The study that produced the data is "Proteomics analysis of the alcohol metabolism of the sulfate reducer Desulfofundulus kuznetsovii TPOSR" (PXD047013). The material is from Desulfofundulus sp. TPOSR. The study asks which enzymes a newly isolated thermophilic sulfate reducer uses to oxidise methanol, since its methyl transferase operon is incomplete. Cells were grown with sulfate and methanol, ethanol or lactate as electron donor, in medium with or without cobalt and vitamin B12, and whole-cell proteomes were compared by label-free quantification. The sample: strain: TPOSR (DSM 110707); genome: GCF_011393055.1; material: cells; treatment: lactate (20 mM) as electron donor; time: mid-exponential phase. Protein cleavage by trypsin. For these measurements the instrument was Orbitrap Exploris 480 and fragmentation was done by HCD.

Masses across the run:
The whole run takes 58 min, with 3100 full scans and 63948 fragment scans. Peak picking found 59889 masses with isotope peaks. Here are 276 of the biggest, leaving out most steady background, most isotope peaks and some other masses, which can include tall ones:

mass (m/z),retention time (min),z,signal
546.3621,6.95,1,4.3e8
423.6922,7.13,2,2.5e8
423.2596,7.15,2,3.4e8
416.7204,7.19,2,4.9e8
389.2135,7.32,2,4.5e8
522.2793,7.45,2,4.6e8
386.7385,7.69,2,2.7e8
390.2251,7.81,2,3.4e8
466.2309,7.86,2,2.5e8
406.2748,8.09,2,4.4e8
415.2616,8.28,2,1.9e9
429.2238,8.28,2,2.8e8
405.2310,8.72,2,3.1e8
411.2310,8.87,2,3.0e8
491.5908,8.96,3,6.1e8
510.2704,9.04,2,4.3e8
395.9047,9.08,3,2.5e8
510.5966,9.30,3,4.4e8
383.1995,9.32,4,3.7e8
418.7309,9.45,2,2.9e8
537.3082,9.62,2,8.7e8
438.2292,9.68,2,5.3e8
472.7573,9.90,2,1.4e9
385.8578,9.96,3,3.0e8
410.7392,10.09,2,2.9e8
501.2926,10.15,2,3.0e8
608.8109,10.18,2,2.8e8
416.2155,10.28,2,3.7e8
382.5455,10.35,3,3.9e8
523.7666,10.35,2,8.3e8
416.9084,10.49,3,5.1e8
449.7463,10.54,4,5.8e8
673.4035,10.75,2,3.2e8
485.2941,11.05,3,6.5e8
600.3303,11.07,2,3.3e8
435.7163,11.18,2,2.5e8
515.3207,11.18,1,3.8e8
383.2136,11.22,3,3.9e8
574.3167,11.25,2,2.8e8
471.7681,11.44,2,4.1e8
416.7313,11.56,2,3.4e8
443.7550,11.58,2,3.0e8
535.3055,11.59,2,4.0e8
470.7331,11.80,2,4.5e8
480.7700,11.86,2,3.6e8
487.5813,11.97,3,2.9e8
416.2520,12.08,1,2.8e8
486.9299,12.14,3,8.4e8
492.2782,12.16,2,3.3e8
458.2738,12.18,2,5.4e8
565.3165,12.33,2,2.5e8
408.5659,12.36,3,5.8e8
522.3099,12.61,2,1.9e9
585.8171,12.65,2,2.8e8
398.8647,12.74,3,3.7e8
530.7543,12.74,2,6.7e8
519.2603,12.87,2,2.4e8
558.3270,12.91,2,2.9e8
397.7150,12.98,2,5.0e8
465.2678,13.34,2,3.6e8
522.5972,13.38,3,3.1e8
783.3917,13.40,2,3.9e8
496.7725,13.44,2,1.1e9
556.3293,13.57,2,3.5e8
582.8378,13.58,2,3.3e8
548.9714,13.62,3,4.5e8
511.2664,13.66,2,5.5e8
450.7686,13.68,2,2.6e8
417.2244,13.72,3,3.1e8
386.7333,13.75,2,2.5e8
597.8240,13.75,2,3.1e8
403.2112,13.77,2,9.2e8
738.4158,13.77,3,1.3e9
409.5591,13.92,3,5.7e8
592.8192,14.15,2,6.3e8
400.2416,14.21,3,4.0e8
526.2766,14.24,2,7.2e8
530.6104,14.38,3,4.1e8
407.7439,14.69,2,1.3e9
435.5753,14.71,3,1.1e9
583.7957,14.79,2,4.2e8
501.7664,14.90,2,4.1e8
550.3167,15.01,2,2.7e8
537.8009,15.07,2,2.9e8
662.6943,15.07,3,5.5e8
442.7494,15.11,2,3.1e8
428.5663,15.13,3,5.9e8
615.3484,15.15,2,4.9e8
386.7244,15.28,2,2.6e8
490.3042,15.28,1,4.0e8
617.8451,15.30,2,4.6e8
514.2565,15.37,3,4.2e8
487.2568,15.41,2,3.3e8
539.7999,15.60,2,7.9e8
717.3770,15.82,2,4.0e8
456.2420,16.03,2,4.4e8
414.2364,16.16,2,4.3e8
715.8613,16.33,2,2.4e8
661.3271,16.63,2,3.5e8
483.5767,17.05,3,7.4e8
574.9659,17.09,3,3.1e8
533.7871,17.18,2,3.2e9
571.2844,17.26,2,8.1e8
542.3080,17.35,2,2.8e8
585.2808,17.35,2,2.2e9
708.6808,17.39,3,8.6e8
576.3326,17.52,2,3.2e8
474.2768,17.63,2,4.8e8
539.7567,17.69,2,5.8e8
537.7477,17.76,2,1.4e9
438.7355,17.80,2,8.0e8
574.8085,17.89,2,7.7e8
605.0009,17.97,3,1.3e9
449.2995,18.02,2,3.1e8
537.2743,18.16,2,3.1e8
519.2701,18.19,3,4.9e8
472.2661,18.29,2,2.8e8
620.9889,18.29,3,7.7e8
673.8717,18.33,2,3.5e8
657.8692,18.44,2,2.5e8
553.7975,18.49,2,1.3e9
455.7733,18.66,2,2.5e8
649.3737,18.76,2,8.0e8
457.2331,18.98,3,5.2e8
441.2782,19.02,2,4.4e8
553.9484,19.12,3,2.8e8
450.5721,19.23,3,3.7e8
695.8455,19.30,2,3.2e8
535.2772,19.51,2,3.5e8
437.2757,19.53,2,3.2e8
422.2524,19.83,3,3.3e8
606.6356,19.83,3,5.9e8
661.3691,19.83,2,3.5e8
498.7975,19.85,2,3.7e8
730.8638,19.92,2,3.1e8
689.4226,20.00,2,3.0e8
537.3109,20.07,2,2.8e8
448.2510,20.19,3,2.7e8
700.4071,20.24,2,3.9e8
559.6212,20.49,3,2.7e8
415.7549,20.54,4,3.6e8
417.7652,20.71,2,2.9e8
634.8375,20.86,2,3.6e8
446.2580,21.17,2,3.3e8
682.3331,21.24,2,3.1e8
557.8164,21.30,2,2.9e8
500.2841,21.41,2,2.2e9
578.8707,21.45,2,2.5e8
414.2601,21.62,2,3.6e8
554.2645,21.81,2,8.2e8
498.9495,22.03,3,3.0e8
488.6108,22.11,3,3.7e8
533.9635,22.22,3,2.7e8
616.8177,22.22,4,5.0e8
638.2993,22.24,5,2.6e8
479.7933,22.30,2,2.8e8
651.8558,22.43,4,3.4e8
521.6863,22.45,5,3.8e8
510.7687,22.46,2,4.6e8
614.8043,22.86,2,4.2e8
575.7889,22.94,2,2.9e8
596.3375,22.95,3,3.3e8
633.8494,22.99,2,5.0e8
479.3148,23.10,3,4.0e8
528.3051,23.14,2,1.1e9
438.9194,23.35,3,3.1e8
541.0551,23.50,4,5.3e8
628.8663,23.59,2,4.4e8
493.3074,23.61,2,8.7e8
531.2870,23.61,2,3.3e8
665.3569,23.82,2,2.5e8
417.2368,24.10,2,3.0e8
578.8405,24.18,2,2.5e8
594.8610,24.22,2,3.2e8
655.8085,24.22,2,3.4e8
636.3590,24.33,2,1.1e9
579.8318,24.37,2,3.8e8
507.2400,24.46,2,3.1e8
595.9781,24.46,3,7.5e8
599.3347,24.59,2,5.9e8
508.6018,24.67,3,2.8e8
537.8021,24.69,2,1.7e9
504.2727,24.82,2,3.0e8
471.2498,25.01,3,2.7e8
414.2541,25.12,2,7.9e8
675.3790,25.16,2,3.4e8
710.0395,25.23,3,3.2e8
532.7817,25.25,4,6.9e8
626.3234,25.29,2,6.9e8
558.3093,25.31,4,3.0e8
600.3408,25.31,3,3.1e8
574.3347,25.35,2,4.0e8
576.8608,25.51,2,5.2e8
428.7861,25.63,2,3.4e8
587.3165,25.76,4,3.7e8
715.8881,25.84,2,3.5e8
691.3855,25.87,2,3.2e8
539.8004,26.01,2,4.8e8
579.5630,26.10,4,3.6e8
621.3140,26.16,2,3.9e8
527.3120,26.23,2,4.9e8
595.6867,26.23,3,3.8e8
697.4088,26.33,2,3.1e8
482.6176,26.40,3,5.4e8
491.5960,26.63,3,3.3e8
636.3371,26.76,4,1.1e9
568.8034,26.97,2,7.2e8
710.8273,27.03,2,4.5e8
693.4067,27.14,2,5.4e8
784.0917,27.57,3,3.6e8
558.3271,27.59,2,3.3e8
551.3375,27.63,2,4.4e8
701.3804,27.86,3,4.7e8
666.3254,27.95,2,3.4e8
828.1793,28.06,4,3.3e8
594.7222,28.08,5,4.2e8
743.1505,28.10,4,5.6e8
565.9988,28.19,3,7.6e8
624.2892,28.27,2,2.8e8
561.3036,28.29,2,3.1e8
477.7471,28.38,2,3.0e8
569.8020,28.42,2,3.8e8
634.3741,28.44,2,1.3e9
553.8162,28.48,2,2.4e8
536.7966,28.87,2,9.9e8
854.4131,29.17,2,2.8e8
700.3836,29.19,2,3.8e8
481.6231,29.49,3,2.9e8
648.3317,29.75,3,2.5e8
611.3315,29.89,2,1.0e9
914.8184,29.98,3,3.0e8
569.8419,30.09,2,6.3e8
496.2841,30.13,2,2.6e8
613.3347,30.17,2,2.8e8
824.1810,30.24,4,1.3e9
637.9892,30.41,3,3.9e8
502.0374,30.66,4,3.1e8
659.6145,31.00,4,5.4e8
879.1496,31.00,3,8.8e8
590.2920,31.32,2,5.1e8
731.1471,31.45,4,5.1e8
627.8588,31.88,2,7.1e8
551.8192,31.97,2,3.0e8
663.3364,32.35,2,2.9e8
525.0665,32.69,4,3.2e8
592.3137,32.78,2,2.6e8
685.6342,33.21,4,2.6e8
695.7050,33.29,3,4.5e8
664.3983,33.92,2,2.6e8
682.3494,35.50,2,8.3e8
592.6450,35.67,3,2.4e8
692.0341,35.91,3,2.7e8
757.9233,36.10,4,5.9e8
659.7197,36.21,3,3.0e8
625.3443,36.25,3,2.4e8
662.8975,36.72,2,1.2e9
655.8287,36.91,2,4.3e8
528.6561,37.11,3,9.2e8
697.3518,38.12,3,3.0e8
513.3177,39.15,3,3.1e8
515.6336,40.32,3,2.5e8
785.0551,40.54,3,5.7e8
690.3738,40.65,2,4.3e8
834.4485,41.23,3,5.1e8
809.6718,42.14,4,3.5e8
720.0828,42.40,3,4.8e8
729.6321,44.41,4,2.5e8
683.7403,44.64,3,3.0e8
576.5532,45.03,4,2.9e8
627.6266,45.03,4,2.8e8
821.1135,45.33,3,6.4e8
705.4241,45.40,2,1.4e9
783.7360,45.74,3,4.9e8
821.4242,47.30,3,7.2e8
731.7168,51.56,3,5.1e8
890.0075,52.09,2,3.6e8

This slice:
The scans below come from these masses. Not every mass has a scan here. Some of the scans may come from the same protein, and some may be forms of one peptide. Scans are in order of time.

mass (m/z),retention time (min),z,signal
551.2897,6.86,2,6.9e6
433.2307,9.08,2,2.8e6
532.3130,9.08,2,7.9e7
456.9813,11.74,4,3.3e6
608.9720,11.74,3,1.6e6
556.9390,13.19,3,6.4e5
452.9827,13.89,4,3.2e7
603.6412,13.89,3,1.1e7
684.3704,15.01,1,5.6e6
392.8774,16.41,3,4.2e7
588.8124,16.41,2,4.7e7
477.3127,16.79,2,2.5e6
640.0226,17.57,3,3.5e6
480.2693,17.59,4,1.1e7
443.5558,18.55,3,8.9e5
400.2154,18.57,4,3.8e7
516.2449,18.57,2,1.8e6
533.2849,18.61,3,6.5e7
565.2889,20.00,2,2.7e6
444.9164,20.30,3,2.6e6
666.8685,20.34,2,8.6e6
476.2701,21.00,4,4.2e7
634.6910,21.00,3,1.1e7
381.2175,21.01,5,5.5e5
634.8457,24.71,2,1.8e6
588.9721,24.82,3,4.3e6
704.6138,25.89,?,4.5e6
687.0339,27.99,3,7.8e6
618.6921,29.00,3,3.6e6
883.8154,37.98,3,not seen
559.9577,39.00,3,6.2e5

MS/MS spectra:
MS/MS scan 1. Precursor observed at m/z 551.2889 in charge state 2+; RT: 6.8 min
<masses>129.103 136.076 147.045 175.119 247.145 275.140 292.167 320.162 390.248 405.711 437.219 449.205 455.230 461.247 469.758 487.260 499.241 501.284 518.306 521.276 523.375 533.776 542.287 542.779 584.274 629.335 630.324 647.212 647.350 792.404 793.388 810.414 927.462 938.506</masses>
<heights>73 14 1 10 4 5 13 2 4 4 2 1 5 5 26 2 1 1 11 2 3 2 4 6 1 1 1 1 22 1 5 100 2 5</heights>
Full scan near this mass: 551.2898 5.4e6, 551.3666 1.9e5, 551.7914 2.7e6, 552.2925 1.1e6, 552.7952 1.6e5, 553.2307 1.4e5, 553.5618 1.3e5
Peak assignments: imm(Y) 136.076 | y1 175.119 | b2-NH3 275.140 | b2 292.167 | y3 390.248 | y6²⁺ 405.711 | b3-H2O 437.219 | b3 455.230 | y7-NH3²⁺ 461.247 | y7²⁺ 469.758 | y4-NH3 501.284 | y4 518.306 | precursor-H2O²⁺ 542.287 | precursor-NH3²⁺ 542.779 | b4 584.274 | y5-H2O 629.335 | y5-NH3 630.324 | y5 647.350 | y6-H2O 792.404 | y6-NH3 793.388 | y6 810.414 | b7 927.462 | y7 938.506
Best candidate: YKYEQSKR
Certainty: high, 99%
Source protein: Translation initiation factor IF-3 (infC, A0A1M6F777, Desulfofundulus thermosubterraneus)

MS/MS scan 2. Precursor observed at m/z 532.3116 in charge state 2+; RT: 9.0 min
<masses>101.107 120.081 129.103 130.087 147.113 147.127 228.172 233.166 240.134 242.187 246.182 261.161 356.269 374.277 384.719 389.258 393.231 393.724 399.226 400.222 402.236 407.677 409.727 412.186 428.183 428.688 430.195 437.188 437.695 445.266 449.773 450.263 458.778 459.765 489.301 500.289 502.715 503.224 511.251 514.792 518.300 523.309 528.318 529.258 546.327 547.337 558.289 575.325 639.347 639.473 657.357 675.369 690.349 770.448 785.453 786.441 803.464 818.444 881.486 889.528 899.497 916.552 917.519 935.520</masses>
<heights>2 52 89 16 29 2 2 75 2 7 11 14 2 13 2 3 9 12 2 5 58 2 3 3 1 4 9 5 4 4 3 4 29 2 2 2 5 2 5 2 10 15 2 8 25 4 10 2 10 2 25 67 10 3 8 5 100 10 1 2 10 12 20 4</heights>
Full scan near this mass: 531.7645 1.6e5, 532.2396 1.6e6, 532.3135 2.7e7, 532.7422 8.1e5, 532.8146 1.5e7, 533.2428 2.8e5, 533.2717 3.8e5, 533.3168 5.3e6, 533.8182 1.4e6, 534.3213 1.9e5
Peak assignments: imm(K) 101.107 | imm(F) 120.081 | y1-H2O 129.103 | y1-NH3 130.087 | y1 147.113 | y2-H2O 228.172 | a2 233.166 | int(LK) 242.187 | y2 246.182 | b2 261.161 | y3-H2O 356.269 | y3 374.277 | b3 389.258 | y7-H2O²⁺ 393.231 | y7-NH3²⁺ 393.724 | int(GDKV) 400.222 | y7²⁺ 402.236 | b7²⁺ 409.727 | int(KEGD) 430.195 | y8-H2O²⁺ 449.773 | y8-NH3²⁺ 450.263 | y8²⁺ 458.778 | y4 489.301 | b4-H2O 500.289 | b4 518.300 | precursor-H2O²⁺ 523.309 | y5-H2O 528.318 | y5 546.327 | b5-NH3 558.289 | b5 575.325 | y6-H2O 657.357 | y6 675.369 | b6 690.349 | y7-H2O 785.453 | y7-NH3 786.441 | y7 803.464 | b7 818.444 | b8-H2O 899.497 | y8 916.552 | b8 917.519
Best candidate: FLKEGDKVK
Certainty: high, 99%
Source protein: Translation initiation factor IF-3 (infC, A0A1M6F777, Desulfofundulus thermosubterraneus)

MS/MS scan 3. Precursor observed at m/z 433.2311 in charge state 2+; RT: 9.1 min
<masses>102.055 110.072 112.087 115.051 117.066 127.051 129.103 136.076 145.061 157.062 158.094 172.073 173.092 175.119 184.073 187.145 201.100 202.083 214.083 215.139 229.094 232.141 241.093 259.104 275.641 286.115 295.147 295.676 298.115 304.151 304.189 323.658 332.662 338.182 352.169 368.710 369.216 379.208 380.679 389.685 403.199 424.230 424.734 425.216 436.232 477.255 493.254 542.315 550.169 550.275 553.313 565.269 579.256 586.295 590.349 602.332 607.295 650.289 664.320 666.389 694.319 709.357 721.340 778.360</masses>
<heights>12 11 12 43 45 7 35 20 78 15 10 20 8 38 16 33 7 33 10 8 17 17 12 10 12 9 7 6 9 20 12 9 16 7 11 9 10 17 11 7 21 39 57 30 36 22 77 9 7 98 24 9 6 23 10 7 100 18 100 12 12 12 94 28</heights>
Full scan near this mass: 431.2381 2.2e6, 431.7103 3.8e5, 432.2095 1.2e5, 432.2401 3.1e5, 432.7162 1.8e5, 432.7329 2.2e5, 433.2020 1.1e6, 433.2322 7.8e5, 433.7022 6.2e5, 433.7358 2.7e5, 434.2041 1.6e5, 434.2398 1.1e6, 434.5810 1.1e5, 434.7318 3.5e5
Peak assignments: none
Best candidate: unassigned

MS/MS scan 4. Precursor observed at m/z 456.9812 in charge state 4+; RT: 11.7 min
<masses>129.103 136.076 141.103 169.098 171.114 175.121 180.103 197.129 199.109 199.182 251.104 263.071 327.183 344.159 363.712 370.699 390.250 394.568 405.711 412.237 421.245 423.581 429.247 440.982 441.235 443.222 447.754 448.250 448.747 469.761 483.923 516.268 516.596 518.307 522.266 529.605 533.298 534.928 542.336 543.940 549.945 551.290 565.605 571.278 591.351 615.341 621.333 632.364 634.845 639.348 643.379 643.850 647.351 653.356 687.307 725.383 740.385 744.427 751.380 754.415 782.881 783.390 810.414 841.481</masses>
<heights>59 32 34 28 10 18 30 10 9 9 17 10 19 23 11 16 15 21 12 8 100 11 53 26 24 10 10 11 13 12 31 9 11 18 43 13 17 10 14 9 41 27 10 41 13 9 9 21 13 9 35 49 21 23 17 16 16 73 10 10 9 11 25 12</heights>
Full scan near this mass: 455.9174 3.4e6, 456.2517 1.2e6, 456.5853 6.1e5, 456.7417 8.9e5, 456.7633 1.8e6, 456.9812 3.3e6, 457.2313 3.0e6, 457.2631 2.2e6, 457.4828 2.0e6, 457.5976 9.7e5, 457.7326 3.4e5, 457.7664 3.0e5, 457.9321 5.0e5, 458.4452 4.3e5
Relative to scan 1, the neutral mass is about 723.33 Da heavier. Recurring here: scan 1's y1, y3, y4, y5, y6, y6²⁺ and y7²⁺.
Peak assignments: imm(Y) 136.076 | y1 175.121 | b2-CH4SO 197.129 | y3 390.250 | y6²⁺ 405.711 | precursor-CH4SO⁴⁺ 440.982 | precursor-CH4SO⁴⁺ isotope 441.235 | y7²⁺ 469.761 | y11³⁺ 483.923 | y4 518.307 | y12³⁺ 522.266 | y8²⁺ 551.290 | y13³⁺ 571.278 | y9²⁺ 615.341 | y10-H2O²⁺ 634.845 | y10²⁺ 643.850 | y5 647.351 | y11²⁺ 725.383 | y6 810.414
Best candidate: LM[Oxidation]DYGKYKYEQSKR
Certainty: high, 99%
Source protein: Translation initiation factor IF-3 (infC, A0A1M6F777, Desulfofundulus thermosubterraneus)

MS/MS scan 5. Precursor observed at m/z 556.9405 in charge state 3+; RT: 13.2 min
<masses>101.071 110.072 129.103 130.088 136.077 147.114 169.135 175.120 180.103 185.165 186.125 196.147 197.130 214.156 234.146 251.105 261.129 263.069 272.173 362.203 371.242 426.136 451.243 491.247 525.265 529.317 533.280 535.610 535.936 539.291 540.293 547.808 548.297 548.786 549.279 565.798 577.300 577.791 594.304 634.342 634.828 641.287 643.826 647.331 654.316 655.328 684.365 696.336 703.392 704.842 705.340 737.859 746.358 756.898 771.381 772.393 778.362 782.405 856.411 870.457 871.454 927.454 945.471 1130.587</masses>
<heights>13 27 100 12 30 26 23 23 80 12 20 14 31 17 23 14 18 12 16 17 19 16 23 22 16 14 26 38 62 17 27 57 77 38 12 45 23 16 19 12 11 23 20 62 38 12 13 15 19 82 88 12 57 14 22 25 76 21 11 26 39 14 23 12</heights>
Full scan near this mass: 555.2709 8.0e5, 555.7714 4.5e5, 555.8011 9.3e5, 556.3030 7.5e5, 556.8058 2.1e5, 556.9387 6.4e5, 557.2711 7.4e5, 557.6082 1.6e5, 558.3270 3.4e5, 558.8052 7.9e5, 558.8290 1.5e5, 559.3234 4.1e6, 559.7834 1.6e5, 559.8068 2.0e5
Against scan 4, the neutral mass is about 156.10 Da lighter. Moved by the same mass, divided by the ion's charge: that scan's y4 to 362.203 (y3 here), y5 to 491.247 (y4 here), y6 to 654.316 (y5 here), y10²⁺ to 565.798 (y9²⁺ here), y11²⁺ to 647.331 (y10²⁺ here).
Peak assignments: imm(Q) 101.071 | y1-H2O 129.103 | y1-NH3 130.088 | imm(Y) 136.077 | y1 147.114 | b2-CH4SO 197.130 | y2 234.146 | b2 261.129 | y3 362.203 | int(M[Oxidation]DY) 426.136 | y4 491.247 | y9²⁺ 565.798 | y10²⁺ 647.331 | y5 654.316 | y11-NH3²⁺ 696.336 | y11²⁺ 704.842 | y11²⁺ isotope 705.340 | y12-CH4SO²⁺ 746.358 | y12²⁺ 778.362 | y6 782.405 | y7-H2O 927.454 | y7 945.471 | y9 1130.587
Best candidate: LM[Oxidation]DYGKYKYEQSK
Certainty: high, 99%
Source protein: Translation initiation factor IF-3 (infC, A0A1M6F777, Desulfofundulus thermosubterraneus)

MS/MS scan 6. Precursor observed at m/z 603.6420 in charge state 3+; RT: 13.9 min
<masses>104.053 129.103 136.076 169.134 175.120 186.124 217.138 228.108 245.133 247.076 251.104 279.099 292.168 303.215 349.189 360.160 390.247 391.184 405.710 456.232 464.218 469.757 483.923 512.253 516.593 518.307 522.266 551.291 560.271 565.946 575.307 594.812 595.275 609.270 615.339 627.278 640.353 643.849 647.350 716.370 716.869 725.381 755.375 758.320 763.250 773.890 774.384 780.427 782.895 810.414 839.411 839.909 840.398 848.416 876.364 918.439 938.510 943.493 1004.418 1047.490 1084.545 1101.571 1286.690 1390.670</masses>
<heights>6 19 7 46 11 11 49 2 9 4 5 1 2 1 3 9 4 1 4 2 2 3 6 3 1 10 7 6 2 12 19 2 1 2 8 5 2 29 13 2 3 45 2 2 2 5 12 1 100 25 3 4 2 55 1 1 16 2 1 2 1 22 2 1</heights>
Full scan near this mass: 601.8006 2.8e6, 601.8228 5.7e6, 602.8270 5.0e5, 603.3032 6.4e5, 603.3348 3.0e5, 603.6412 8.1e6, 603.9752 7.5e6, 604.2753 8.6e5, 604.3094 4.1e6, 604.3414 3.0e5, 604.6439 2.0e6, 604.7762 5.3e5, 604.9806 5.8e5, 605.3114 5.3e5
Compared with scan 4, this peptide measures about 15.99 Da lighter. Shared peaks include that scan's y6²⁺, y7²⁺, y8²⁺, y9²⁺, y10²⁺, y11²⁺, y11³⁺ and y12³⁺. Shifted by that mass, divided by the ion's charge: that scan's y13³⁺ to 565.946.
Peak assignments: imm(M) 104.053 | imm(Y) 136.076 | y1 175.120 | int(GK) 186.124 | a2 217.138 | b2 245.133 | int(MD) 247.076 | int(DY-CO) 251.104 | int(DY) 279.099 | int(KY) 292.168 | y2 303.215 | int(YGK) 349.189 | b3 360.160 | y3 390.247 | y6²⁺ 405.710 | int(DYGK) 464.218 | y7²⁺ 469.757 | y11³⁺ 483.923 | int(YGKY) 512.253 | y4 518.307 | y12³⁺ 522.266 | y8²⁺ 551.291 | y13³⁺ 565.946 | y9²⁺ 615.339 | y10²⁺ 643.849 | y5 647.350 | y11-H2O²⁺ 716.370 | y11-NH3²⁺ 716.869 | y11²⁺ 725.381 | y12-H2O²⁺ 773.890 | y12-NH3²⁺ 774.384 | y12²⁺ 782.895 | y6 810.414 | y13-H2O²⁺ 839.411 | y13-NH3²⁺ 839.909 | y13²⁺ 848.416 | y7 938.510 | y8-NH3 1084.545 | y8 1101.571 | y10 1286.690
Best candidate: LMDYGKYKYEQSKR
Certainty: high, 99%
Source protein: Translation initiation factor IF-3 (infC, A0A1M6F777, Desulfofundulus thermosubterraneus)

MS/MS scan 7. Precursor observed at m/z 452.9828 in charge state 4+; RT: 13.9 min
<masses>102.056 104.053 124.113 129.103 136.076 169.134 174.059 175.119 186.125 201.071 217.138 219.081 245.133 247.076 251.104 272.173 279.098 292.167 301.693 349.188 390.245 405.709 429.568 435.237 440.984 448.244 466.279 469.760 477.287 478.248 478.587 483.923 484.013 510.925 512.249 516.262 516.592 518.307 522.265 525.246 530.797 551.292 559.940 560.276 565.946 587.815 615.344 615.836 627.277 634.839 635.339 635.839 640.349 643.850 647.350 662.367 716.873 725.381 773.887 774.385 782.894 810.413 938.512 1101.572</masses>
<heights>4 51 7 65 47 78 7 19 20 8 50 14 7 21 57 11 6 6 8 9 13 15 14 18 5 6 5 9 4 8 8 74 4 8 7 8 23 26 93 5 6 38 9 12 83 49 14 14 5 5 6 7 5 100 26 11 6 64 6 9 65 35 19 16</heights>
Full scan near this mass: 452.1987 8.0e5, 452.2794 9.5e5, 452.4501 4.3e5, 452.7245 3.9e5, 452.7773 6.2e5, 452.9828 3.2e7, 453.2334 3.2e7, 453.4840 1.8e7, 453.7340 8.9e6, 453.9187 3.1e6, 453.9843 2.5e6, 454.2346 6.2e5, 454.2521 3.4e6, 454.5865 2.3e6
The same neutral mass as scan 6, in a different charge state and at about the same time. Shared peaks include scan 6's y8²⁺, y9²⁺, y10²⁺, y11²⁺, y11³⁺, y12²⁺, y12³⁺ and y13³⁺.
Peak assignments: imm(E) 102.056 | imm(M) 104.053 | imm(Y) 136.076 | y1 175.119 | int(GK) 186.125 | a2 217.138 | int(MD-CO) 219.081 | b2 245.133 | int(MD) 247.076 | int(DY-CO) 251.104 | int(DY) 279.098 | int(KY) 292.167 | int(YGK) 349.188 | y3 390.245 | y6²⁺ 405.709 | y10³⁺ 429.568 | y7²⁺ 469.760 | int(GKYK) 477.287 | y11³⁺ 483.923 | int(YGKY) 512.249 | y4 518.307 | y12³⁺ 522.265 | y8²⁺ 551.292 | y13³⁺ 565.946 | y9²⁺ 615.344 | y10-H2O²⁺ 634.839 | y10-NH3²⁺ 635.339 | y10-NH3²⁺ isotope 635.839 | y10²⁺ 643.850 | y5 647.350 | y11-NH3²⁺ 716.873 | y11²⁺ 725.381 | y12-H2O²⁺ 773.887 | y12-NH3²⁺ 774.385 | y12²⁺ 782.894 | y6 810.413 | y7 938.512 | y8 1101.572
Best candidate: LMDYGKYKYEQSKR
Certainty: high, 99%
Source protein: Translation initiation factor IF-3 (infC, A0A1M6F777, Desulfofundulus thermosubterraneus)

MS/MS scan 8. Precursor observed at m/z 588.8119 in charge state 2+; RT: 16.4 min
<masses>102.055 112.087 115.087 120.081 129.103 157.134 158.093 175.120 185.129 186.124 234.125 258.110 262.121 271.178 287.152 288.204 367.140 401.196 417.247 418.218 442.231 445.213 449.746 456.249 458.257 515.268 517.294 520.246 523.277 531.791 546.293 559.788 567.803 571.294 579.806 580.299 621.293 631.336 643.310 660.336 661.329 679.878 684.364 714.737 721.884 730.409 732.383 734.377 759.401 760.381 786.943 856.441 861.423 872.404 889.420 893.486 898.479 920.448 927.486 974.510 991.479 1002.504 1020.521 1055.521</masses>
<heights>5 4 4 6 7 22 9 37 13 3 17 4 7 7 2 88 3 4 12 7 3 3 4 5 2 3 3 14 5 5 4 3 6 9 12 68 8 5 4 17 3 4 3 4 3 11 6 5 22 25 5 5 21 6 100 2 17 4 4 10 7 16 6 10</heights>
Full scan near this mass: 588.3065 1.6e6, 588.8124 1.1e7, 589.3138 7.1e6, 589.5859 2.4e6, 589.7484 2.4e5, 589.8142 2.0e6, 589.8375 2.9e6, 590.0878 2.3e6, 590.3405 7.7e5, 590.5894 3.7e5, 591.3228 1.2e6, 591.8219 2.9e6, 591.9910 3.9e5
Peak assignments: imm(E) 102.055 | imm(R-NH3) 112.087 | imm(F) 120.081 | y1-NH3 158.093 | y1 175.120 | a2 234.125 | b2 262.121 | y2-NH3 271.178 | y2 288.204 | b3-NH3 401.196 | y3 417.247 | b3 418.218 | b7²⁺ 445.213 | y7-NH3²⁺ 449.746 | y7²⁺ 458.257 | b4 517.294 | y8-NH3²⁺ 523.277 | y8²⁺ 531.791 | y4 546.293 | precursor-H2O²⁺ 579.806 | precursor-NH3²⁺ 580.299 | b5 631.336 | y5-NH3 643.310 | y5 660.336 | a6 732.383 | y6 759.401 | b6 760.381 | a7 861.423 | b7-NH3 872.404 | b7 889.420 | y7-NH3 898.479 | a8 974.510 | b8 1002.504
Best candidate: NFRVNEEIR
Certainty: high, 99%
Source protein: Translation initiation factor IF-3 (infC, A0A1M6F777, Desulfofundulus thermosubterraneus)
Probable second peptide in the scan: ALAGEITPEM[Oxidation]K [z=2] - b2 185.129 | b5 442.231 | y4 520.246 | y5 621.293 | y6 734.377 | y8 920.448 | y9 991.479

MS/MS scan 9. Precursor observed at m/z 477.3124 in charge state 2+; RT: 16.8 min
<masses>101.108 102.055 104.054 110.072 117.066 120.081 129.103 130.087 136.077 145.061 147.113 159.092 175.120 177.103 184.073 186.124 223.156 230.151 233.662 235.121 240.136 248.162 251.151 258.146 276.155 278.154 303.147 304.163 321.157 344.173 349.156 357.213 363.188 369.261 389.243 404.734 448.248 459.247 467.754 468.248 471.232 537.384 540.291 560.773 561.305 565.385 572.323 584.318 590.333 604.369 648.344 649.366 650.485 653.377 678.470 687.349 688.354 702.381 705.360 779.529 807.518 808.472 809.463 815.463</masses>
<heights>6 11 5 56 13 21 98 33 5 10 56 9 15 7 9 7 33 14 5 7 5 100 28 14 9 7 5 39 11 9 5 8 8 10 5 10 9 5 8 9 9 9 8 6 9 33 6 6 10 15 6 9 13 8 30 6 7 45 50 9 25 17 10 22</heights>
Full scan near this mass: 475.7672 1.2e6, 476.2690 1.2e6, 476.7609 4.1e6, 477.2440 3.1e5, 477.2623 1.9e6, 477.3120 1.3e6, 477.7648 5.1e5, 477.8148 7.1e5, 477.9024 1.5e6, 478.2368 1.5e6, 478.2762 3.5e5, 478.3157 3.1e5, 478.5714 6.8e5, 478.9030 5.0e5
Peak assignments: imm(K) 101.108 | imm(E) 102.055 | y1-H2O 129.103 | y1-NH3 130.087 | y1 147.113 | b4²⁺ 233.662 | y2-H2O 258.146 | y2 276.155 | b3 369.261 | y3 389.243 | b5 565.385 | b6 678.470 | b7 807.518
Best candidate: RVIPVLEK
Certainty: medium, 80%
Source protein: Dihydropteroate synthase (SAMN02745219_01051, A0A1M6DY68, Desulfofundulus thermosubterraneus), if the peptide is right

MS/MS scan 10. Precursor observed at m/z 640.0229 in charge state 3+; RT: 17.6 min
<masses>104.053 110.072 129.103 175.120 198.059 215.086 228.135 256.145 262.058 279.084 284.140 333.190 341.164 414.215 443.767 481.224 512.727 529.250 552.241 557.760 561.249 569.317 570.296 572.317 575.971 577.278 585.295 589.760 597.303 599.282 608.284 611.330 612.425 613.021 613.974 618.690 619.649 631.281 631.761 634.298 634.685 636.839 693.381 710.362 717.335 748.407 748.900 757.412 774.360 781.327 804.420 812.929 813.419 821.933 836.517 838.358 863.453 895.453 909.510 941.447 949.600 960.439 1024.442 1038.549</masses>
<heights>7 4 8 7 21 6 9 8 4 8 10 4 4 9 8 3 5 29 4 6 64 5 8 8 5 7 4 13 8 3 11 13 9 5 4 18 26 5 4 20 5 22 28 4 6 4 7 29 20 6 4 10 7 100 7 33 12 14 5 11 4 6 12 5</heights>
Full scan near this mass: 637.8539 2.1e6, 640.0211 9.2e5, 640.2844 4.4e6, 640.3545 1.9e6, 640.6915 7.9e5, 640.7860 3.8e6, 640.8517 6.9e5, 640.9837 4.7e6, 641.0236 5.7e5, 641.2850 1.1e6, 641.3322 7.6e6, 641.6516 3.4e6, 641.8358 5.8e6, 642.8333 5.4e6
Peak assignments: imm(M) 104.053 | imm(H) 110.072 | y1 175.120 | b10²⁺ 570.296 | precursor-CH4SO³⁺ 618.690 | y7 836.517 | b15-H2O²⁺ 863.453 | y8 949.600
Best candidate: GREIM[Oxidation]HTQLGHQLLLR
Certainty: fairly high, 90%
Source protein: Translation initiation factor IF-3 (infC, A0A1M6F777, Desulfofundulus thermosubterraneus)

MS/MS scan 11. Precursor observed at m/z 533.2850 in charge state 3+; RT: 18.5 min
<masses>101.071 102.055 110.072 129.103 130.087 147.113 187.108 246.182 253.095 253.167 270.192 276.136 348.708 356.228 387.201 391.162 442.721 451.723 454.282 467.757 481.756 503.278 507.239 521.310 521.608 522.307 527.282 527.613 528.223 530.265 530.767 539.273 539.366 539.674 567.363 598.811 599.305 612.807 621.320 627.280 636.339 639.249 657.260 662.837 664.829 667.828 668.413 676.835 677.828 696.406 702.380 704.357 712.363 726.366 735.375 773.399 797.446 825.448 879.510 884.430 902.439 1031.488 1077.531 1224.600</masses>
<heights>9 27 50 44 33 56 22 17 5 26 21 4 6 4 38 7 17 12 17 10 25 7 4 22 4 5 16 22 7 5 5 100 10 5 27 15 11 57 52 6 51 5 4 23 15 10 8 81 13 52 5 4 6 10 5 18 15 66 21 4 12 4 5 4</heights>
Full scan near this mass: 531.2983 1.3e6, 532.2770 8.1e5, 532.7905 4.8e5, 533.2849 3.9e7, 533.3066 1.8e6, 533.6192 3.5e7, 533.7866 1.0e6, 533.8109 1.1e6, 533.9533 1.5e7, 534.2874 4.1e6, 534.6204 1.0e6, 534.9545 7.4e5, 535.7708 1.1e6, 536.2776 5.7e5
Peak assignments: imm(Q) 101.071 | imm(E) 102.055 | imm(H) 110.072 | y1-H2O 129.103 | y1-NH3 130.087 | y1 147.113 | y2 246.182 | int(HD) 253.095 | b2-NH3 253.167 | b2 270.192 | int(FQ) 276.136 | b6²⁺ 348.708 | y3-H2O 356.228 | y6²⁺ 387.201 | int(DFQ) 391.162 | y7-H2O²⁺ 442.721 | y7²⁺ 451.723 | b4 454.282 | b8²⁺ 481.756 | y8-H2O²⁺ 507.239 | y4 521.310 | precursor-H2O³⁺ 527.282 | precursor-NH3³⁺ 527.613 | int(HDFQ) 528.223 | b9-H2O²⁺ 530.265 | b9-NH3²⁺ 530.767 | b9²⁺ 539.273 | a5 539.366 | b5 567.363 | b10²⁺ 612.807 | y5 636.339 | y11²⁺ 664.829 | b11-H2O²⁺ 667.828 | a6 668.413 | b11²⁺ 676.835 | b6 696.406 | b12²⁺ 726.366 | y6 773.399 | b7 825.448 | y7-H2O 884.430 | y7 902.439 | y8 1031.488 | b9 1077.531 | b10 1224.600
Best candidate: LRPSIEEHDFQVK
Certainty: high, 99%
Source protein: Translation initiation factor IF-3 (infC, A0A1M6F777, Desulfofundulus thermosubterraneus)

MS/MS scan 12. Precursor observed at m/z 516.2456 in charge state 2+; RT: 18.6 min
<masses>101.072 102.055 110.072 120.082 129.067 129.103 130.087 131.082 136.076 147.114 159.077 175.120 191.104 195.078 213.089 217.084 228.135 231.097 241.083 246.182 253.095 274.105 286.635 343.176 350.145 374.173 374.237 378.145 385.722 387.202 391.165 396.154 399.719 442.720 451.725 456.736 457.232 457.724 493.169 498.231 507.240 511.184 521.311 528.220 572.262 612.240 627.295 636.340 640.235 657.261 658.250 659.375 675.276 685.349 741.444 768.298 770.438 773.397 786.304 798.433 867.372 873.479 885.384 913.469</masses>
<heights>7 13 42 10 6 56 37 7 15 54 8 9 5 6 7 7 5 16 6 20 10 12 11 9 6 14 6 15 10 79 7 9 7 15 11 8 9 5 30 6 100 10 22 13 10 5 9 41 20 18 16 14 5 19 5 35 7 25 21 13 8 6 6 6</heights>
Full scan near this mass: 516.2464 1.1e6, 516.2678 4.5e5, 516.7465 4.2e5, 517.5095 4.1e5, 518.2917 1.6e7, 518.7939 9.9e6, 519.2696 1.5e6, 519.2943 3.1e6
Against scan 11, this peptide measures about 566.36 Da lighter. Shared peaks include that scan's y1, y2, y4, y5, y6, y6²⁺ and y7²⁺. Shifted by that mass: that scan's b9 to 511.184 (b4 here), b10 to 658.250 (b5 here).
Peak assignments: imm(Q) 101.072 | a1 102.055 | imm(H) 110.072 | imm(F) 120.082 | y1-H2O 129.103 | y1-NH3 130.087 | y1 147.114 | int(QV) 228.135 | a2 231.097 | b2-H2O 241.083 | y2 246.182 | int(HD) 253.095 | y3 374.237 | b3-H2O 378.145 | y6²⁺ 387.202 | int(DFQ) 391.165 | b3 396.154 | y7-H2O²⁺ 442.720 | y7²⁺ 451.725 | b4-H2O 493.169 | precursor-H2O²⁺ 507.240 | b4 511.184 | y4 521.311 | int(HDFQ) 528.220 | y5 636.340 | b5-H2O 640.235 | b5 658.250 | b6-H2O 768.298 | y6 773.397 | b6 786.304 | b7-H2O 867.372 | b7 885.384
Best candidate: EEHDFQVK
Certainty: high, 99%
Source protein: Translation initiation factor IF-3 (infC, A0A1M6F777, Desulfofundulus thermosubterraneus)

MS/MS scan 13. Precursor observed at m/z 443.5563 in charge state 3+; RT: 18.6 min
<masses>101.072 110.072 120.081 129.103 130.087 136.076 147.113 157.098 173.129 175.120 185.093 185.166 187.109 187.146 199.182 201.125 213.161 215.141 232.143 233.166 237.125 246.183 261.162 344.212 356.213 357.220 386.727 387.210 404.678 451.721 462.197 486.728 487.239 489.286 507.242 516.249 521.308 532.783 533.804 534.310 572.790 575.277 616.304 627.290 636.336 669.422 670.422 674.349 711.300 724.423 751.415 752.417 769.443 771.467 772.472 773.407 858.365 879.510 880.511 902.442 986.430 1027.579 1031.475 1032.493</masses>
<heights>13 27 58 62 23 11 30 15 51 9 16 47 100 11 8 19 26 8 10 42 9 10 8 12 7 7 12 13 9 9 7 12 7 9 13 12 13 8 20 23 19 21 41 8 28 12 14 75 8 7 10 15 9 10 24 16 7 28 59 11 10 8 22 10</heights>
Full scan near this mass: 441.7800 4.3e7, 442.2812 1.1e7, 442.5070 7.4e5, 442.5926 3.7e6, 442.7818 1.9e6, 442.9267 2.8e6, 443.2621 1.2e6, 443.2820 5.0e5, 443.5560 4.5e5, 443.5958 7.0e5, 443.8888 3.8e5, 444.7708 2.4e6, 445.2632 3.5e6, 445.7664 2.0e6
Compared with scan 11, this peptide measures about 269.19 Da lighter. Recurring here: scan 11's y2, y4, y5, y6, y6²⁺, y7, y7²⁺ and y8. Moved by the same mass, divided by the ion's charge: that scan's b4 to 185.093 (b2 here), b9²⁺ to 404.678 (b7²⁺ here).
Peak assignments: imm(Q) 101.072 | imm(H) 110.072 | imm(F) 120.081 | y1-H2O 129.103 | y1-NH3 130.087 | y1 147.113 | a2 157.098 | b2 185.093 | y2 246.183 | y4²⁺ 261.162 | y3-NH3 357.220 | y6²⁺ 387.210 | b7²⁺ 404.678 | y7²⁺ 451.721 | y8-H2O²⁺ 507.242 | y8²⁺ 516.249 | y4 521.308 | y9²⁺ 572.790 | y10²⁺ 616.304 | y5 636.336 | y6 773.407 | y7 902.442 | y8 1031.475
Best candidate: PSIEEHDFQVK
Certainty: high, 99%
Source protein: Translation initiation factor IF-3 (infC, A0A1M6F777, Desulfofundulus thermosubterraneus)

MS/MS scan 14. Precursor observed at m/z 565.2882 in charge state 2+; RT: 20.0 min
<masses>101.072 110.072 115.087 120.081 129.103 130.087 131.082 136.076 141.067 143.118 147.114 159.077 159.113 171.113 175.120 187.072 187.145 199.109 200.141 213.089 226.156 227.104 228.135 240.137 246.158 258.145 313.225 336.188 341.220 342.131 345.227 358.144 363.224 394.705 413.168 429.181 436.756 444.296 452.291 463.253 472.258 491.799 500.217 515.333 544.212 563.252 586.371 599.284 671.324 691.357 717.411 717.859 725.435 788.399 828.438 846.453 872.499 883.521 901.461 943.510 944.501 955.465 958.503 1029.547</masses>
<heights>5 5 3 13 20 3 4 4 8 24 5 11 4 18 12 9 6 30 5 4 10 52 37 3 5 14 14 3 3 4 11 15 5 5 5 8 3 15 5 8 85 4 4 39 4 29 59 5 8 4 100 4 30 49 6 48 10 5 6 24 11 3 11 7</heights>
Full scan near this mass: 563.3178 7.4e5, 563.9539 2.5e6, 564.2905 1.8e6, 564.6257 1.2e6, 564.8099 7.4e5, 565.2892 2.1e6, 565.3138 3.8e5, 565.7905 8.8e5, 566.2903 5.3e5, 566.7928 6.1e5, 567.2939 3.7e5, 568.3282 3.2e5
Peak assignments: int(AV-CO) 143.118 | a2 159.077 | int(AV) 171.113 | y1 175.120 | b2 187.072 | int(PE-CO) 199.109 | int(DP) 213.089 | int(PE) 227.104 | y2 246.158 | int(AAVV) 341.220 | int(DPE) 342.131 | y3 345.227 | int(PEM) 358.144 | b4 413.168 | int(PEMA) 429.181 | y4 444.296 | y9-H2O²⁺ 463.253 | y9²⁺ 472.258 | int(PEMAA) 500.217 | y5 515.333 | b5 544.212 | y6 586.371 | y7 717.411 | y8-H2O 828.438 | y8 846.453 | y9 943.510 | b10 955.465
Best candidate: ADPEMAAVVAR
Certainty: high, 99%
Source protein: Dihydropteroate synthase (SAMN02745219_01051, A0A1M6DY68, Desulfofundulus thermosubterraneus)
Probable second peptide in the scan: SGLFPRPKVE [z=2] - b3 258.145 | y6 725.435 | y7 872.499 | b8 883.521

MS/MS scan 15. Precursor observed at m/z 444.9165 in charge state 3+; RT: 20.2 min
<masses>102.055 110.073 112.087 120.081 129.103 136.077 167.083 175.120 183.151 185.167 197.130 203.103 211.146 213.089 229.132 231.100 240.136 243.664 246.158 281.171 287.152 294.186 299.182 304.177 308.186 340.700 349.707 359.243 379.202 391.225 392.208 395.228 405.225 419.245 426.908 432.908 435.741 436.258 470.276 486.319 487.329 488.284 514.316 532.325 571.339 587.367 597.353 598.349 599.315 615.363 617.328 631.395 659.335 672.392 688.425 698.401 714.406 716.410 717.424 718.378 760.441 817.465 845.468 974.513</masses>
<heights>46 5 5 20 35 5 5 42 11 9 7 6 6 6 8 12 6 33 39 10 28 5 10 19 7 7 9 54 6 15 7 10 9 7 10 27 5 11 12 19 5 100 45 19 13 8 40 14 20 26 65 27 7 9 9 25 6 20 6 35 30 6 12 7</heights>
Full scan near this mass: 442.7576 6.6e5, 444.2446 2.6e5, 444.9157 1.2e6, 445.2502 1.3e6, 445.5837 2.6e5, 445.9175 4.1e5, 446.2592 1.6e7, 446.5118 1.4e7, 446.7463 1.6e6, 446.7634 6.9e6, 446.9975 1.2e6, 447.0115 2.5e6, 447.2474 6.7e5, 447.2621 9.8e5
Peak assignments: imm(E) 102.055 | imm(R-NH3) 112.087 | imm(F) 120.081 | y1 175.120 | int(PL-CO) 183.151 | int(TT) 203.103 | int(PL) 211.146 | int(TE-H2O) 213.089 | y2-NH3 229.132 | int(TE) 231.100 | y2 246.158 | b2-NH3 287.152 | b5-H2O²⁺ 299.182 | b2 304.177 | b5²⁺ 308.186 | b6-H2O²⁺ 349.707 | y3 359.243 | y4-H2O 470.276 | a4 486.319 | y4 488.284 | b4 514.316 | a5 587.367 | b5-H2O 597.353 | y5-H2O 599.315 | b5 615.363 | y5 617.328 | b6-H2O 698.401 | b6 716.410 | y6 718.378
Best candidate: FRPLTTEEIAR
Certainty: high, 99%
Source protein: dTTP/UTP pyrophosphatase (SAMN02745219_01496, A0A1M6FK10, Desulfofundulus thermosubterraneus)

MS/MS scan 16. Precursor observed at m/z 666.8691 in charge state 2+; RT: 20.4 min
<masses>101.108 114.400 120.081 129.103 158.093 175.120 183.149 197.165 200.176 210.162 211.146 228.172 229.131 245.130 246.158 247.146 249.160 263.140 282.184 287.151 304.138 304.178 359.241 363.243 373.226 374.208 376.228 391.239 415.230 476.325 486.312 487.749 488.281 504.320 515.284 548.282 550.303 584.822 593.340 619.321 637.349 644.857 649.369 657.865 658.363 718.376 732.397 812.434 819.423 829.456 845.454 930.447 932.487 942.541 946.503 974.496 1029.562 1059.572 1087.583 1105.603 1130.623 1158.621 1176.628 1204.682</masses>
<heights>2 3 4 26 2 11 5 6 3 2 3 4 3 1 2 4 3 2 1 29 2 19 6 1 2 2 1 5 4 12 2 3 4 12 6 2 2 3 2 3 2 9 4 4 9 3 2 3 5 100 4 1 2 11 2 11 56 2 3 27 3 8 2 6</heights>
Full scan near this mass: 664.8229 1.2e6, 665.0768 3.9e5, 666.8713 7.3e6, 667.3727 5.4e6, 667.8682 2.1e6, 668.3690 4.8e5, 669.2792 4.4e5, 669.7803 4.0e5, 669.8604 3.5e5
The same neutral mass as scan 15, at another charge and at about the same time. Recurring here: that scan's b2, y1, y2, y3, y4 and y6.
Peak assignments: imm(F) 120.081 | y1-NH3 158.093 | y1 175.120 | int(PL-CO) 183.149 | int(PL) 211.146 | y2-NH3 229.131 | y2 246.158 | b2-NH3 287.151 | b2 304.178 | y3 359.241 | b8²⁺ 487.749 | y4 488.281 | y9²⁺ 515.284 | y10-NH3²⁺ 584.822 | y10²⁺ 593.340 | precursor-H2O²⁺ 657.865 | y6 718.376 | y7 819.423 | b7 845.454 | a8 946.503 | b8 974.496 | y9 1029.562 | b9 1087.583 | a10 1130.623 | b10 1158.621
Best candidate: FRPLTTEEIAR
Certainty: high, 99%
Source protein: dTTP/UTP pyrophosphatase (SAMN02745219_01496, A0A1M6FK10, Desulfofundulus thermosubterraneus)
Probable second peptide in the scan: KVYIPLASTANR [z=2] - b2 228.172 | b4 504.320 | y5 548.282 | y6 619.321 | y8 829.456 | y9 942.541 | y10 1105.603

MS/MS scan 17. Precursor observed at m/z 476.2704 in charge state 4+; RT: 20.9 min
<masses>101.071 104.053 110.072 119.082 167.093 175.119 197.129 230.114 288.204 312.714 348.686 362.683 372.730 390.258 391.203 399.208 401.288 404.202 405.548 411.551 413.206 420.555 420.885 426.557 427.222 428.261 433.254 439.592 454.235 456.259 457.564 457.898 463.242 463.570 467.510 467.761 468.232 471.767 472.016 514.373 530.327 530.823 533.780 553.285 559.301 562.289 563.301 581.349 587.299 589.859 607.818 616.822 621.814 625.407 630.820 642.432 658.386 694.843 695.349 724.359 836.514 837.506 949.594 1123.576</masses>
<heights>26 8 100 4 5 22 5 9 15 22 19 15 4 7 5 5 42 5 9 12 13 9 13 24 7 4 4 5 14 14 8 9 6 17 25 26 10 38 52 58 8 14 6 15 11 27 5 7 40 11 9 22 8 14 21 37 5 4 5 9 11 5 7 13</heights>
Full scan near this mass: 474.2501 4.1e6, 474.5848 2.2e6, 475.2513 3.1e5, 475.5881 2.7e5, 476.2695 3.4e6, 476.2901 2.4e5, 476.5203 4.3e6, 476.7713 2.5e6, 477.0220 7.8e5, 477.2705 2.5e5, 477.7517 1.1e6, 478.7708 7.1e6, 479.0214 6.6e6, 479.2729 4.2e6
Against scan 10, this peptide measures about 15.99 Da lighter. Shared peaks include scan 10's y1, y7 and y8. Shifted by that mass, divided by the ion's charge: scan 10's b10²⁺ to 562.289.
Peak assignments: imm(Q) 101.071 | imm(M) 104.053 | imm(H) 110.072 | y1 175.119 | int(TQ) 230.114 | y2 288.204 | b6²⁺ 362.683 | y3 401.288 | b7-H2O²⁺ 404.202 | b7²⁺ 413.206 | b11³⁺ 420.885 | a4 428.261 | b4 456.259 | b12³⁺ 463.570 | b8-H2O²⁺ 468.232 | precursor-H2O⁴⁺ 471.767 | precursor-NH3⁴⁺ 472.016 | y4 514.373 | y9-NH3²⁺ 530.823 | b9²⁺ 533.780 | b10-H2O²⁺ 553.285 | a5 559.301 | b10²⁺ 562.289 | y10-NH3²⁺ 581.349 | b5 587.299 | y10²⁺ 589.859 | b11-H2O²⁺ 621.814 | y5-NH3 625.407 | b11²⁺ 630.820 | y5 642.432 | y11²⁺ 658.386 | b12²⁺ 694.843 | b12²⁺ isotope 695.349 | b6 724.359 | y7 836.514 | y8 949.594 | b10 1123.576
Best candidate: GREIMHTQLGHQLLLR
Certainty: high, 99%
Source protein: Translation initiation factor IF-3 (infC, A0A1M6F777, Desulfofundulus thermosubterraneus)

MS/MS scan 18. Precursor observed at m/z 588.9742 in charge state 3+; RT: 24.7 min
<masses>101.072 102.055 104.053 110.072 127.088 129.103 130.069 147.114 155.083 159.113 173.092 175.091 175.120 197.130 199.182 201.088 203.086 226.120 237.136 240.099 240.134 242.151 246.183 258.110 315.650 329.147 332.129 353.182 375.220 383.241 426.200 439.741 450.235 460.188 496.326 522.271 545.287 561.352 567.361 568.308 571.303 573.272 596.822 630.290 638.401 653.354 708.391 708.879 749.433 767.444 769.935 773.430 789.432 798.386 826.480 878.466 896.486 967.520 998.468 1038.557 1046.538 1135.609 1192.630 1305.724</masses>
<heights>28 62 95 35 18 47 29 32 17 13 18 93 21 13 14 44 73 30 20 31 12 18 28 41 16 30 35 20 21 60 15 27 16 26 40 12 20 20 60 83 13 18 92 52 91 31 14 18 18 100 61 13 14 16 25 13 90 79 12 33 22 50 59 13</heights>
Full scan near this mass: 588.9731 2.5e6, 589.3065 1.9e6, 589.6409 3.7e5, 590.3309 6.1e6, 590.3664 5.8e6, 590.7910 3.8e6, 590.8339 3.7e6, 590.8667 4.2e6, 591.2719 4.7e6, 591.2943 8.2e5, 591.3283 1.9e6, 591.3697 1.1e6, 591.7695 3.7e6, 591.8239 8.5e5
Peak assignments: imm(Q) 101.072 | imm(E) 102.055 | imm(M) 104.053 | imm(H) 110.072 | int(GP-CO) 127.088 | y1-H2O 129.103 | y1 147.114 | int(GP) 155.083 | int(AE-CO) 173.092 | a2 175.091 | int(AE) 201.088 | b2 203.086 | int(GPA) 226.120 | int(HV) 237.136 | int(EQ-H2O) 240.099 | int(PAA) 240.134 | int(QL) 242.151 | y2 246.183 | int(EQ) 258.110 | int(AEQ) 329.147 | b3 332.129 | y7-H2O²⁺ 375.220 | y3 383.241 | y8-H2O²⁺ 439.741 | b4 460.188 | y4 496.326 | y5 567.361 | y11²⁺ 568.308 | b5 573.272 | y12²⁺ 596.822 | b6 630.290 | y6 638.401 | y13²⁺ 653.354 | y14-H2O²⁺ 708.391 | y14-NH3²⁺ 708.879 | y7-H2O 749.433 | y7 767.444 | b8 798.386 | y8-H2O 878.466 | y8 896.486 | y9 967.520 | b10 998.468 | y10 1038.557 | y11 1135.609 | y12 1192.630 | y13 1305.724
Best candidate: MAEQLGPAAEEAAIHVK
Certainty: high, 99%
Source protein: Aldehyde:ferredoxin oxidoreductase (SAMN02745219_01404, A0A1M6F8R4, Desulfofundulus thermosubterraneus)

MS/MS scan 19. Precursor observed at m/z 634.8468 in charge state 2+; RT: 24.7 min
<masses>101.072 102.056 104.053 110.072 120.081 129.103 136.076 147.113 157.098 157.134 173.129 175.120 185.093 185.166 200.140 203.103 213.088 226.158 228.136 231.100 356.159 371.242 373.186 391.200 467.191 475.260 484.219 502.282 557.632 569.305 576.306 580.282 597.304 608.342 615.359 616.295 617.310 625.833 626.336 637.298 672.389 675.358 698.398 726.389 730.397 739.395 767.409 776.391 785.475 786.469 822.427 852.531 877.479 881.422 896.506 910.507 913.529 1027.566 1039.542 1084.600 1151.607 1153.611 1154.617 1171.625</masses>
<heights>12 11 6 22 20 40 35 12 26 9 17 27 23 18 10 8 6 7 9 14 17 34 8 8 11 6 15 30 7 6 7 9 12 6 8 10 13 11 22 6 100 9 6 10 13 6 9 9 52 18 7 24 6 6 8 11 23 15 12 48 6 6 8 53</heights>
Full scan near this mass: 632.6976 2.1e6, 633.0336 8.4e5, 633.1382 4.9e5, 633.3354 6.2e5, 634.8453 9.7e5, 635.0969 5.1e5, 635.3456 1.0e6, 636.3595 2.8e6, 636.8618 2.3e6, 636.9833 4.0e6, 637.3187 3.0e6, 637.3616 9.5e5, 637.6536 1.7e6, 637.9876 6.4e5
Peak assignments: imm(Q) 101.072 | imm(M) 104.053 | a2 157.098 | y1 175.120 | b2 185.093 | b4 356.159 | y3 371.242 | b5-NH3 467.191 | b5 484.219 | y4 502.282 | a6 569.305 | b6-NH3 580.282 | b6 597.304 | y5 615.359 | precursor-H2O²⁺ 625.833 | precursor-NH3²⁺ 626.336 | b7-NH3 637.298 | y6 672.389 | b8 767.409 | y7 785.475 | b9-NH3 881.422 | y8-NH3 896.506 | y8 913.529 | y9 1027.566 | y10 1084.600 | y11-H2O 1153.611 | y11-NH3 1154.617 | y11 1171.625
Best candidate: PSGNQLGIMPVR
Certainty: high, 99%
Source protein: Translation initiation factor IF-3 (infC, A0A1M6F777, Desulfofundulus thermosubterraneus)

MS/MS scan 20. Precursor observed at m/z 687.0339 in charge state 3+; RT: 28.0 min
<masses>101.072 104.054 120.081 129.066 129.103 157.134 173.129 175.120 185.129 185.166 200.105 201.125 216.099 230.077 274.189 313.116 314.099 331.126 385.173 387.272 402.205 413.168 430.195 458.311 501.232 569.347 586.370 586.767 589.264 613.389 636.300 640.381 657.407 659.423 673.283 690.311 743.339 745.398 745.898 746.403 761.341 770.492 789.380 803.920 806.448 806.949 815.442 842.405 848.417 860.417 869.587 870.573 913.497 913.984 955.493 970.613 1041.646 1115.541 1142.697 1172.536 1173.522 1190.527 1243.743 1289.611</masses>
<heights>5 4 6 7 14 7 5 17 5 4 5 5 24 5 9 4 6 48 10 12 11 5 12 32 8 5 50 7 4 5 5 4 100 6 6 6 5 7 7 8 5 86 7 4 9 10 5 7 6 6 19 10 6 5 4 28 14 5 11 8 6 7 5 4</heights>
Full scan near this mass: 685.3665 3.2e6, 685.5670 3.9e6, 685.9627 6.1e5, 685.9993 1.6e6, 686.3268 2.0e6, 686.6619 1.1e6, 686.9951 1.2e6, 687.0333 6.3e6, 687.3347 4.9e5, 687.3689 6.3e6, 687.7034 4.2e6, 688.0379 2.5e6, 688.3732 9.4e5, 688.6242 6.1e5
Peak assignments: none
Best candidate: no reliable match

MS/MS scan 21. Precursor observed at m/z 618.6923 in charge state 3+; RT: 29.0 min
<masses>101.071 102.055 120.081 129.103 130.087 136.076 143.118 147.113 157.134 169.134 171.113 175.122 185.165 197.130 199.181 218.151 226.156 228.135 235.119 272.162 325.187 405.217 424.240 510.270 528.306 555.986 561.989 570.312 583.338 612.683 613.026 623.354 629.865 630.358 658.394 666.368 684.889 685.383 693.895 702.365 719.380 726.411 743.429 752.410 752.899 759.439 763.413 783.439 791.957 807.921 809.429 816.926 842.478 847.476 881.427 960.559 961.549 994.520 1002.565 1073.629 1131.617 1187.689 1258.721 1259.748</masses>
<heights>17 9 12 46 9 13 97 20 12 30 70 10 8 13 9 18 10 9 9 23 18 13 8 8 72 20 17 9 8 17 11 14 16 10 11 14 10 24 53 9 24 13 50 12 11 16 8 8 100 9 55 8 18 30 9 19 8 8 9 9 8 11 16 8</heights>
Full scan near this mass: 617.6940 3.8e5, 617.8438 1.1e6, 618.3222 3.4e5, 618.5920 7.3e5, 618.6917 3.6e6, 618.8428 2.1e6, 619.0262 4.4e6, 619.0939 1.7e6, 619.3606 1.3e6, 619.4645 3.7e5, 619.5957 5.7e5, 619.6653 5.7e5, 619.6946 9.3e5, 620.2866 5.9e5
Peak assignments: imm(Q) 101.071 | imm(E) 102.055 | y1-H2O 129.103 | y1-NH3 130.087 | a2 143.118 | y1 147.113 | int(PV-CO) 169.134 | b2 171.113 | int(PV) 197.130 | y2 218.151 | int(VQ) 228.135 | b3 272.162 | int(PVQ) 325.187 | y7²⁺ 424.240 | int(PVQAN) 510.270 | y14³⁺ 528.306 | y15³⁺ 561.989 | precursor-H2O³⁺ 612.683 | int(PVQANI) 623.354 | y11²⁺ 629.865 | y12-H2O²⁺ 684.889 | y12-NH3²⁺ 685.383 | y12²⁺ 693.895 | y6 719.380 | y13²⁺ 743.429 | b8-H2O 763.413 | y14-NH3²⁺ 783.439 | y14²⁺ 791.957 | y15²⁺ 842.478 | y7 847.476 | y8 960.559 | y10 1187.689 | y11 1258.721
Best candidate: GLTPVQANILKQEMLAK
Certainty: high, 99%
Source protein: Dihydropteroate synthase (SAMN02745219_01051, A0A1M6DY68, Desulfofundulus thermosubterraneus)

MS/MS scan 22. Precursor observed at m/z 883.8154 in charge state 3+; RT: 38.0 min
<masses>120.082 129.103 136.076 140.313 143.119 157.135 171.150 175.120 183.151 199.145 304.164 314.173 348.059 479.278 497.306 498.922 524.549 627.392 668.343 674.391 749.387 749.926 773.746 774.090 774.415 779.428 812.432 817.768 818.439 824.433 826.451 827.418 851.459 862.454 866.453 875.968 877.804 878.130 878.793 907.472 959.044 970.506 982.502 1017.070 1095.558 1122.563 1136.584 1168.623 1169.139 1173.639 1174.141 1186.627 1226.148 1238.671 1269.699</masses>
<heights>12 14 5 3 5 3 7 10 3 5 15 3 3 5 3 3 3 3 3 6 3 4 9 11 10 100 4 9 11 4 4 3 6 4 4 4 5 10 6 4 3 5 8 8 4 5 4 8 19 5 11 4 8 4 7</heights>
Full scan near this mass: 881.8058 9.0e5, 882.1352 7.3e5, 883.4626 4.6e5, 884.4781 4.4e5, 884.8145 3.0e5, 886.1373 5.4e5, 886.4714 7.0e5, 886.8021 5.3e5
Peak assignments: a2 171.150 | y1 175.120 | b2 199.145 | y2 304.164 | b3 314.173 | y8²⁺ 479.278 | y21³⁺ 779.428 | y22³⁺ 817.768 | precursor-H2O³⁺ 877.804 | precursor-NH3³⁺ 878.130 | b19²⁺ 1017.070 | y21²⁺ 1168.623 | b22²⁺ 1173.639 | b22²⁺ isotope 1174.141 | y22²⁺ 1226.148
Best candidate: VVDPSGNQLGIMPVREALRLAEER
Certainty: fairly high, 90%
Source protein: Translation initiation factor IF-3 (infC, A0A1M6F777, Desulfofundulus thermosubterraneus)

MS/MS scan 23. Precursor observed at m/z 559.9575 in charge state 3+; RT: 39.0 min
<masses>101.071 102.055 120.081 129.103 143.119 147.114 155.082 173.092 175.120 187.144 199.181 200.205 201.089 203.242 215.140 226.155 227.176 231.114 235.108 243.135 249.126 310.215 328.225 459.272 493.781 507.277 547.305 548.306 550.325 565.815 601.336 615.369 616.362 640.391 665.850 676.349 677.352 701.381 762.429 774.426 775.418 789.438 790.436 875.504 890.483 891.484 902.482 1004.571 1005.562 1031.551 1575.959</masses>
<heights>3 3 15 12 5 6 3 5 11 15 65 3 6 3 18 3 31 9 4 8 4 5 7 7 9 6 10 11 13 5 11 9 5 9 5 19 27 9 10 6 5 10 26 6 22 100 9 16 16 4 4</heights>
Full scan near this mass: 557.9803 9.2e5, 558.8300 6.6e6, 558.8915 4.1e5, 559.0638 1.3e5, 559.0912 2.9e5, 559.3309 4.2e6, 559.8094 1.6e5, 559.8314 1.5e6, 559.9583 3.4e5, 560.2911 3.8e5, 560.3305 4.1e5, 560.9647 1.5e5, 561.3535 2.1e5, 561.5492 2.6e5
Peak assignments: imm(Q) 101.071 | a1 102.055 | imm(F) 120.081 | y1-H2O 129.103 | y1 147.114 | a2 249.126 | y8-H2O²⁺ 507.277 | y9²⁺ 565.815 | y10²⁺ 601.336 | y11²⁺ 665.850 | y12²⁺ 701.381 | y6 774.426 | y8 1031.551
Best candidate: EFAEAVEKAEQWLK
Certainty: fairly high, 90%
Source protein: Aldehyde:ferredoxin oxidoreductase (SAMN02745219_01404, A0A1M6F8R4, Desulfofundulus thermosubterraneus)

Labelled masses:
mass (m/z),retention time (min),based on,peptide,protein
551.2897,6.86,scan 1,YKYEQSKR,infC
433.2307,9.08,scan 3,not assigned,-
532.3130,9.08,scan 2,FLKEGDKVK,infC
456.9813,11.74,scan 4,LM[Oxidation]DYGKYKYEQSKR,infC
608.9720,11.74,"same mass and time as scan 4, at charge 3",LM[Oxidation]DYGKYKYEQSKR,infC
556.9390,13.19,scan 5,LM[Oxidation]DYGKYKYEQSK,infC
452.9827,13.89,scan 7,LMDYGKYKYEQSKR,infC
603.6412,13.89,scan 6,LMDYGKYKYEQSKR,infC
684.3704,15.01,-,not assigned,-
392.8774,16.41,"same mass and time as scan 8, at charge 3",NFRVNEEIR,infC
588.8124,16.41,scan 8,NFRVNEEIR,infC
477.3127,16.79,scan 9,RVIPVLEK (uncertain),"Dihydropteroate synthase (A0A1M6DY68), if the peptide is right"
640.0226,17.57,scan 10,GREIM[Oxidation]HTQLGHQLLLR,infC
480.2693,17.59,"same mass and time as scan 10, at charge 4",GREIM[Oxidation]HTQLGHQLLLR,infC
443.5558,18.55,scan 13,PSIEEHDFQVK,infC
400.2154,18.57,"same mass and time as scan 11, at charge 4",LRPSIEEHDFQVK,infC
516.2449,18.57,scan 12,EEHDFQVK,infC
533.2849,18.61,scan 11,LRPSIEEHDFQVK,infC
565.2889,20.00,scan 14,ADPEMAAVVAR,Dihydropteroate synthase (A0A1M6DY68)
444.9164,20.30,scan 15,FRPLTTEEIAR,dTTP/UTP pyrophosphatase (A0A1M6FK10)
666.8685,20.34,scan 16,FRPLTTEEIAR,dTTP/UTP pyrophosphatase (A0A1M6FK10)
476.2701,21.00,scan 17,GREIMHTQLGHQLLLR,infC
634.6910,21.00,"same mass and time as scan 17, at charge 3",GREIMHTQLGHQLLLR,infC
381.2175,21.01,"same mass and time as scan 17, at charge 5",GREIMHTQLGHQLLLR,infC
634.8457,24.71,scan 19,PSGNQLGIMPVR,infC
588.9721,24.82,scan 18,MAEQLGPAAEEAAIHVK,Aldehyde:ferredoxin oxidoreductase (A0A1M6F8R4)
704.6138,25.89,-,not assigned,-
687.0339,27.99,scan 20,not assigned,-
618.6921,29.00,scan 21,GLTPVQANILKQEMLAK,Dihydropteroate synthase (A0A1M6DY68)
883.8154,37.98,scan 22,VVDPSGNQLGIMPVREALRLAEER,infC
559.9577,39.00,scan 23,EFAEAVEKAEQWLK,Aldehyde:ferredoxin oxidoreductase (A0A1M6F8R4)

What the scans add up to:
- Scans 1, 2, 4, 5, 6, 7, 8, 10, 11, 12, 13, 17, 19 and 22: 11 peptides of Translation initiation factor IF-3 (infC, A0A1M6F777, Desulfofundulus thermosubterraneus). These scans cover residues 18-26, 32-55, 73-86, 104-116, 123-131 and 138-153 of its 204 residues.
- Scans 14 and 21: 2 peptides of Dihydropteroate synthase (SAMN02745219_01051, A0A1M6DY68, Desulfofundulus thermosubterraneus). These scans cover residues 46-62 and 247-257 of its 404 residues. Scan 9 may belong here too.
- Scans 18 and 23: 2 peptides of Aldehyde:ferredoxin oxidoreductase (SAMN02745219_01404, A0A1M6F8R4, Desulfofundulus thermosubterraneus). These scans cover residues 217-230 and 408-424 of its 627 residues.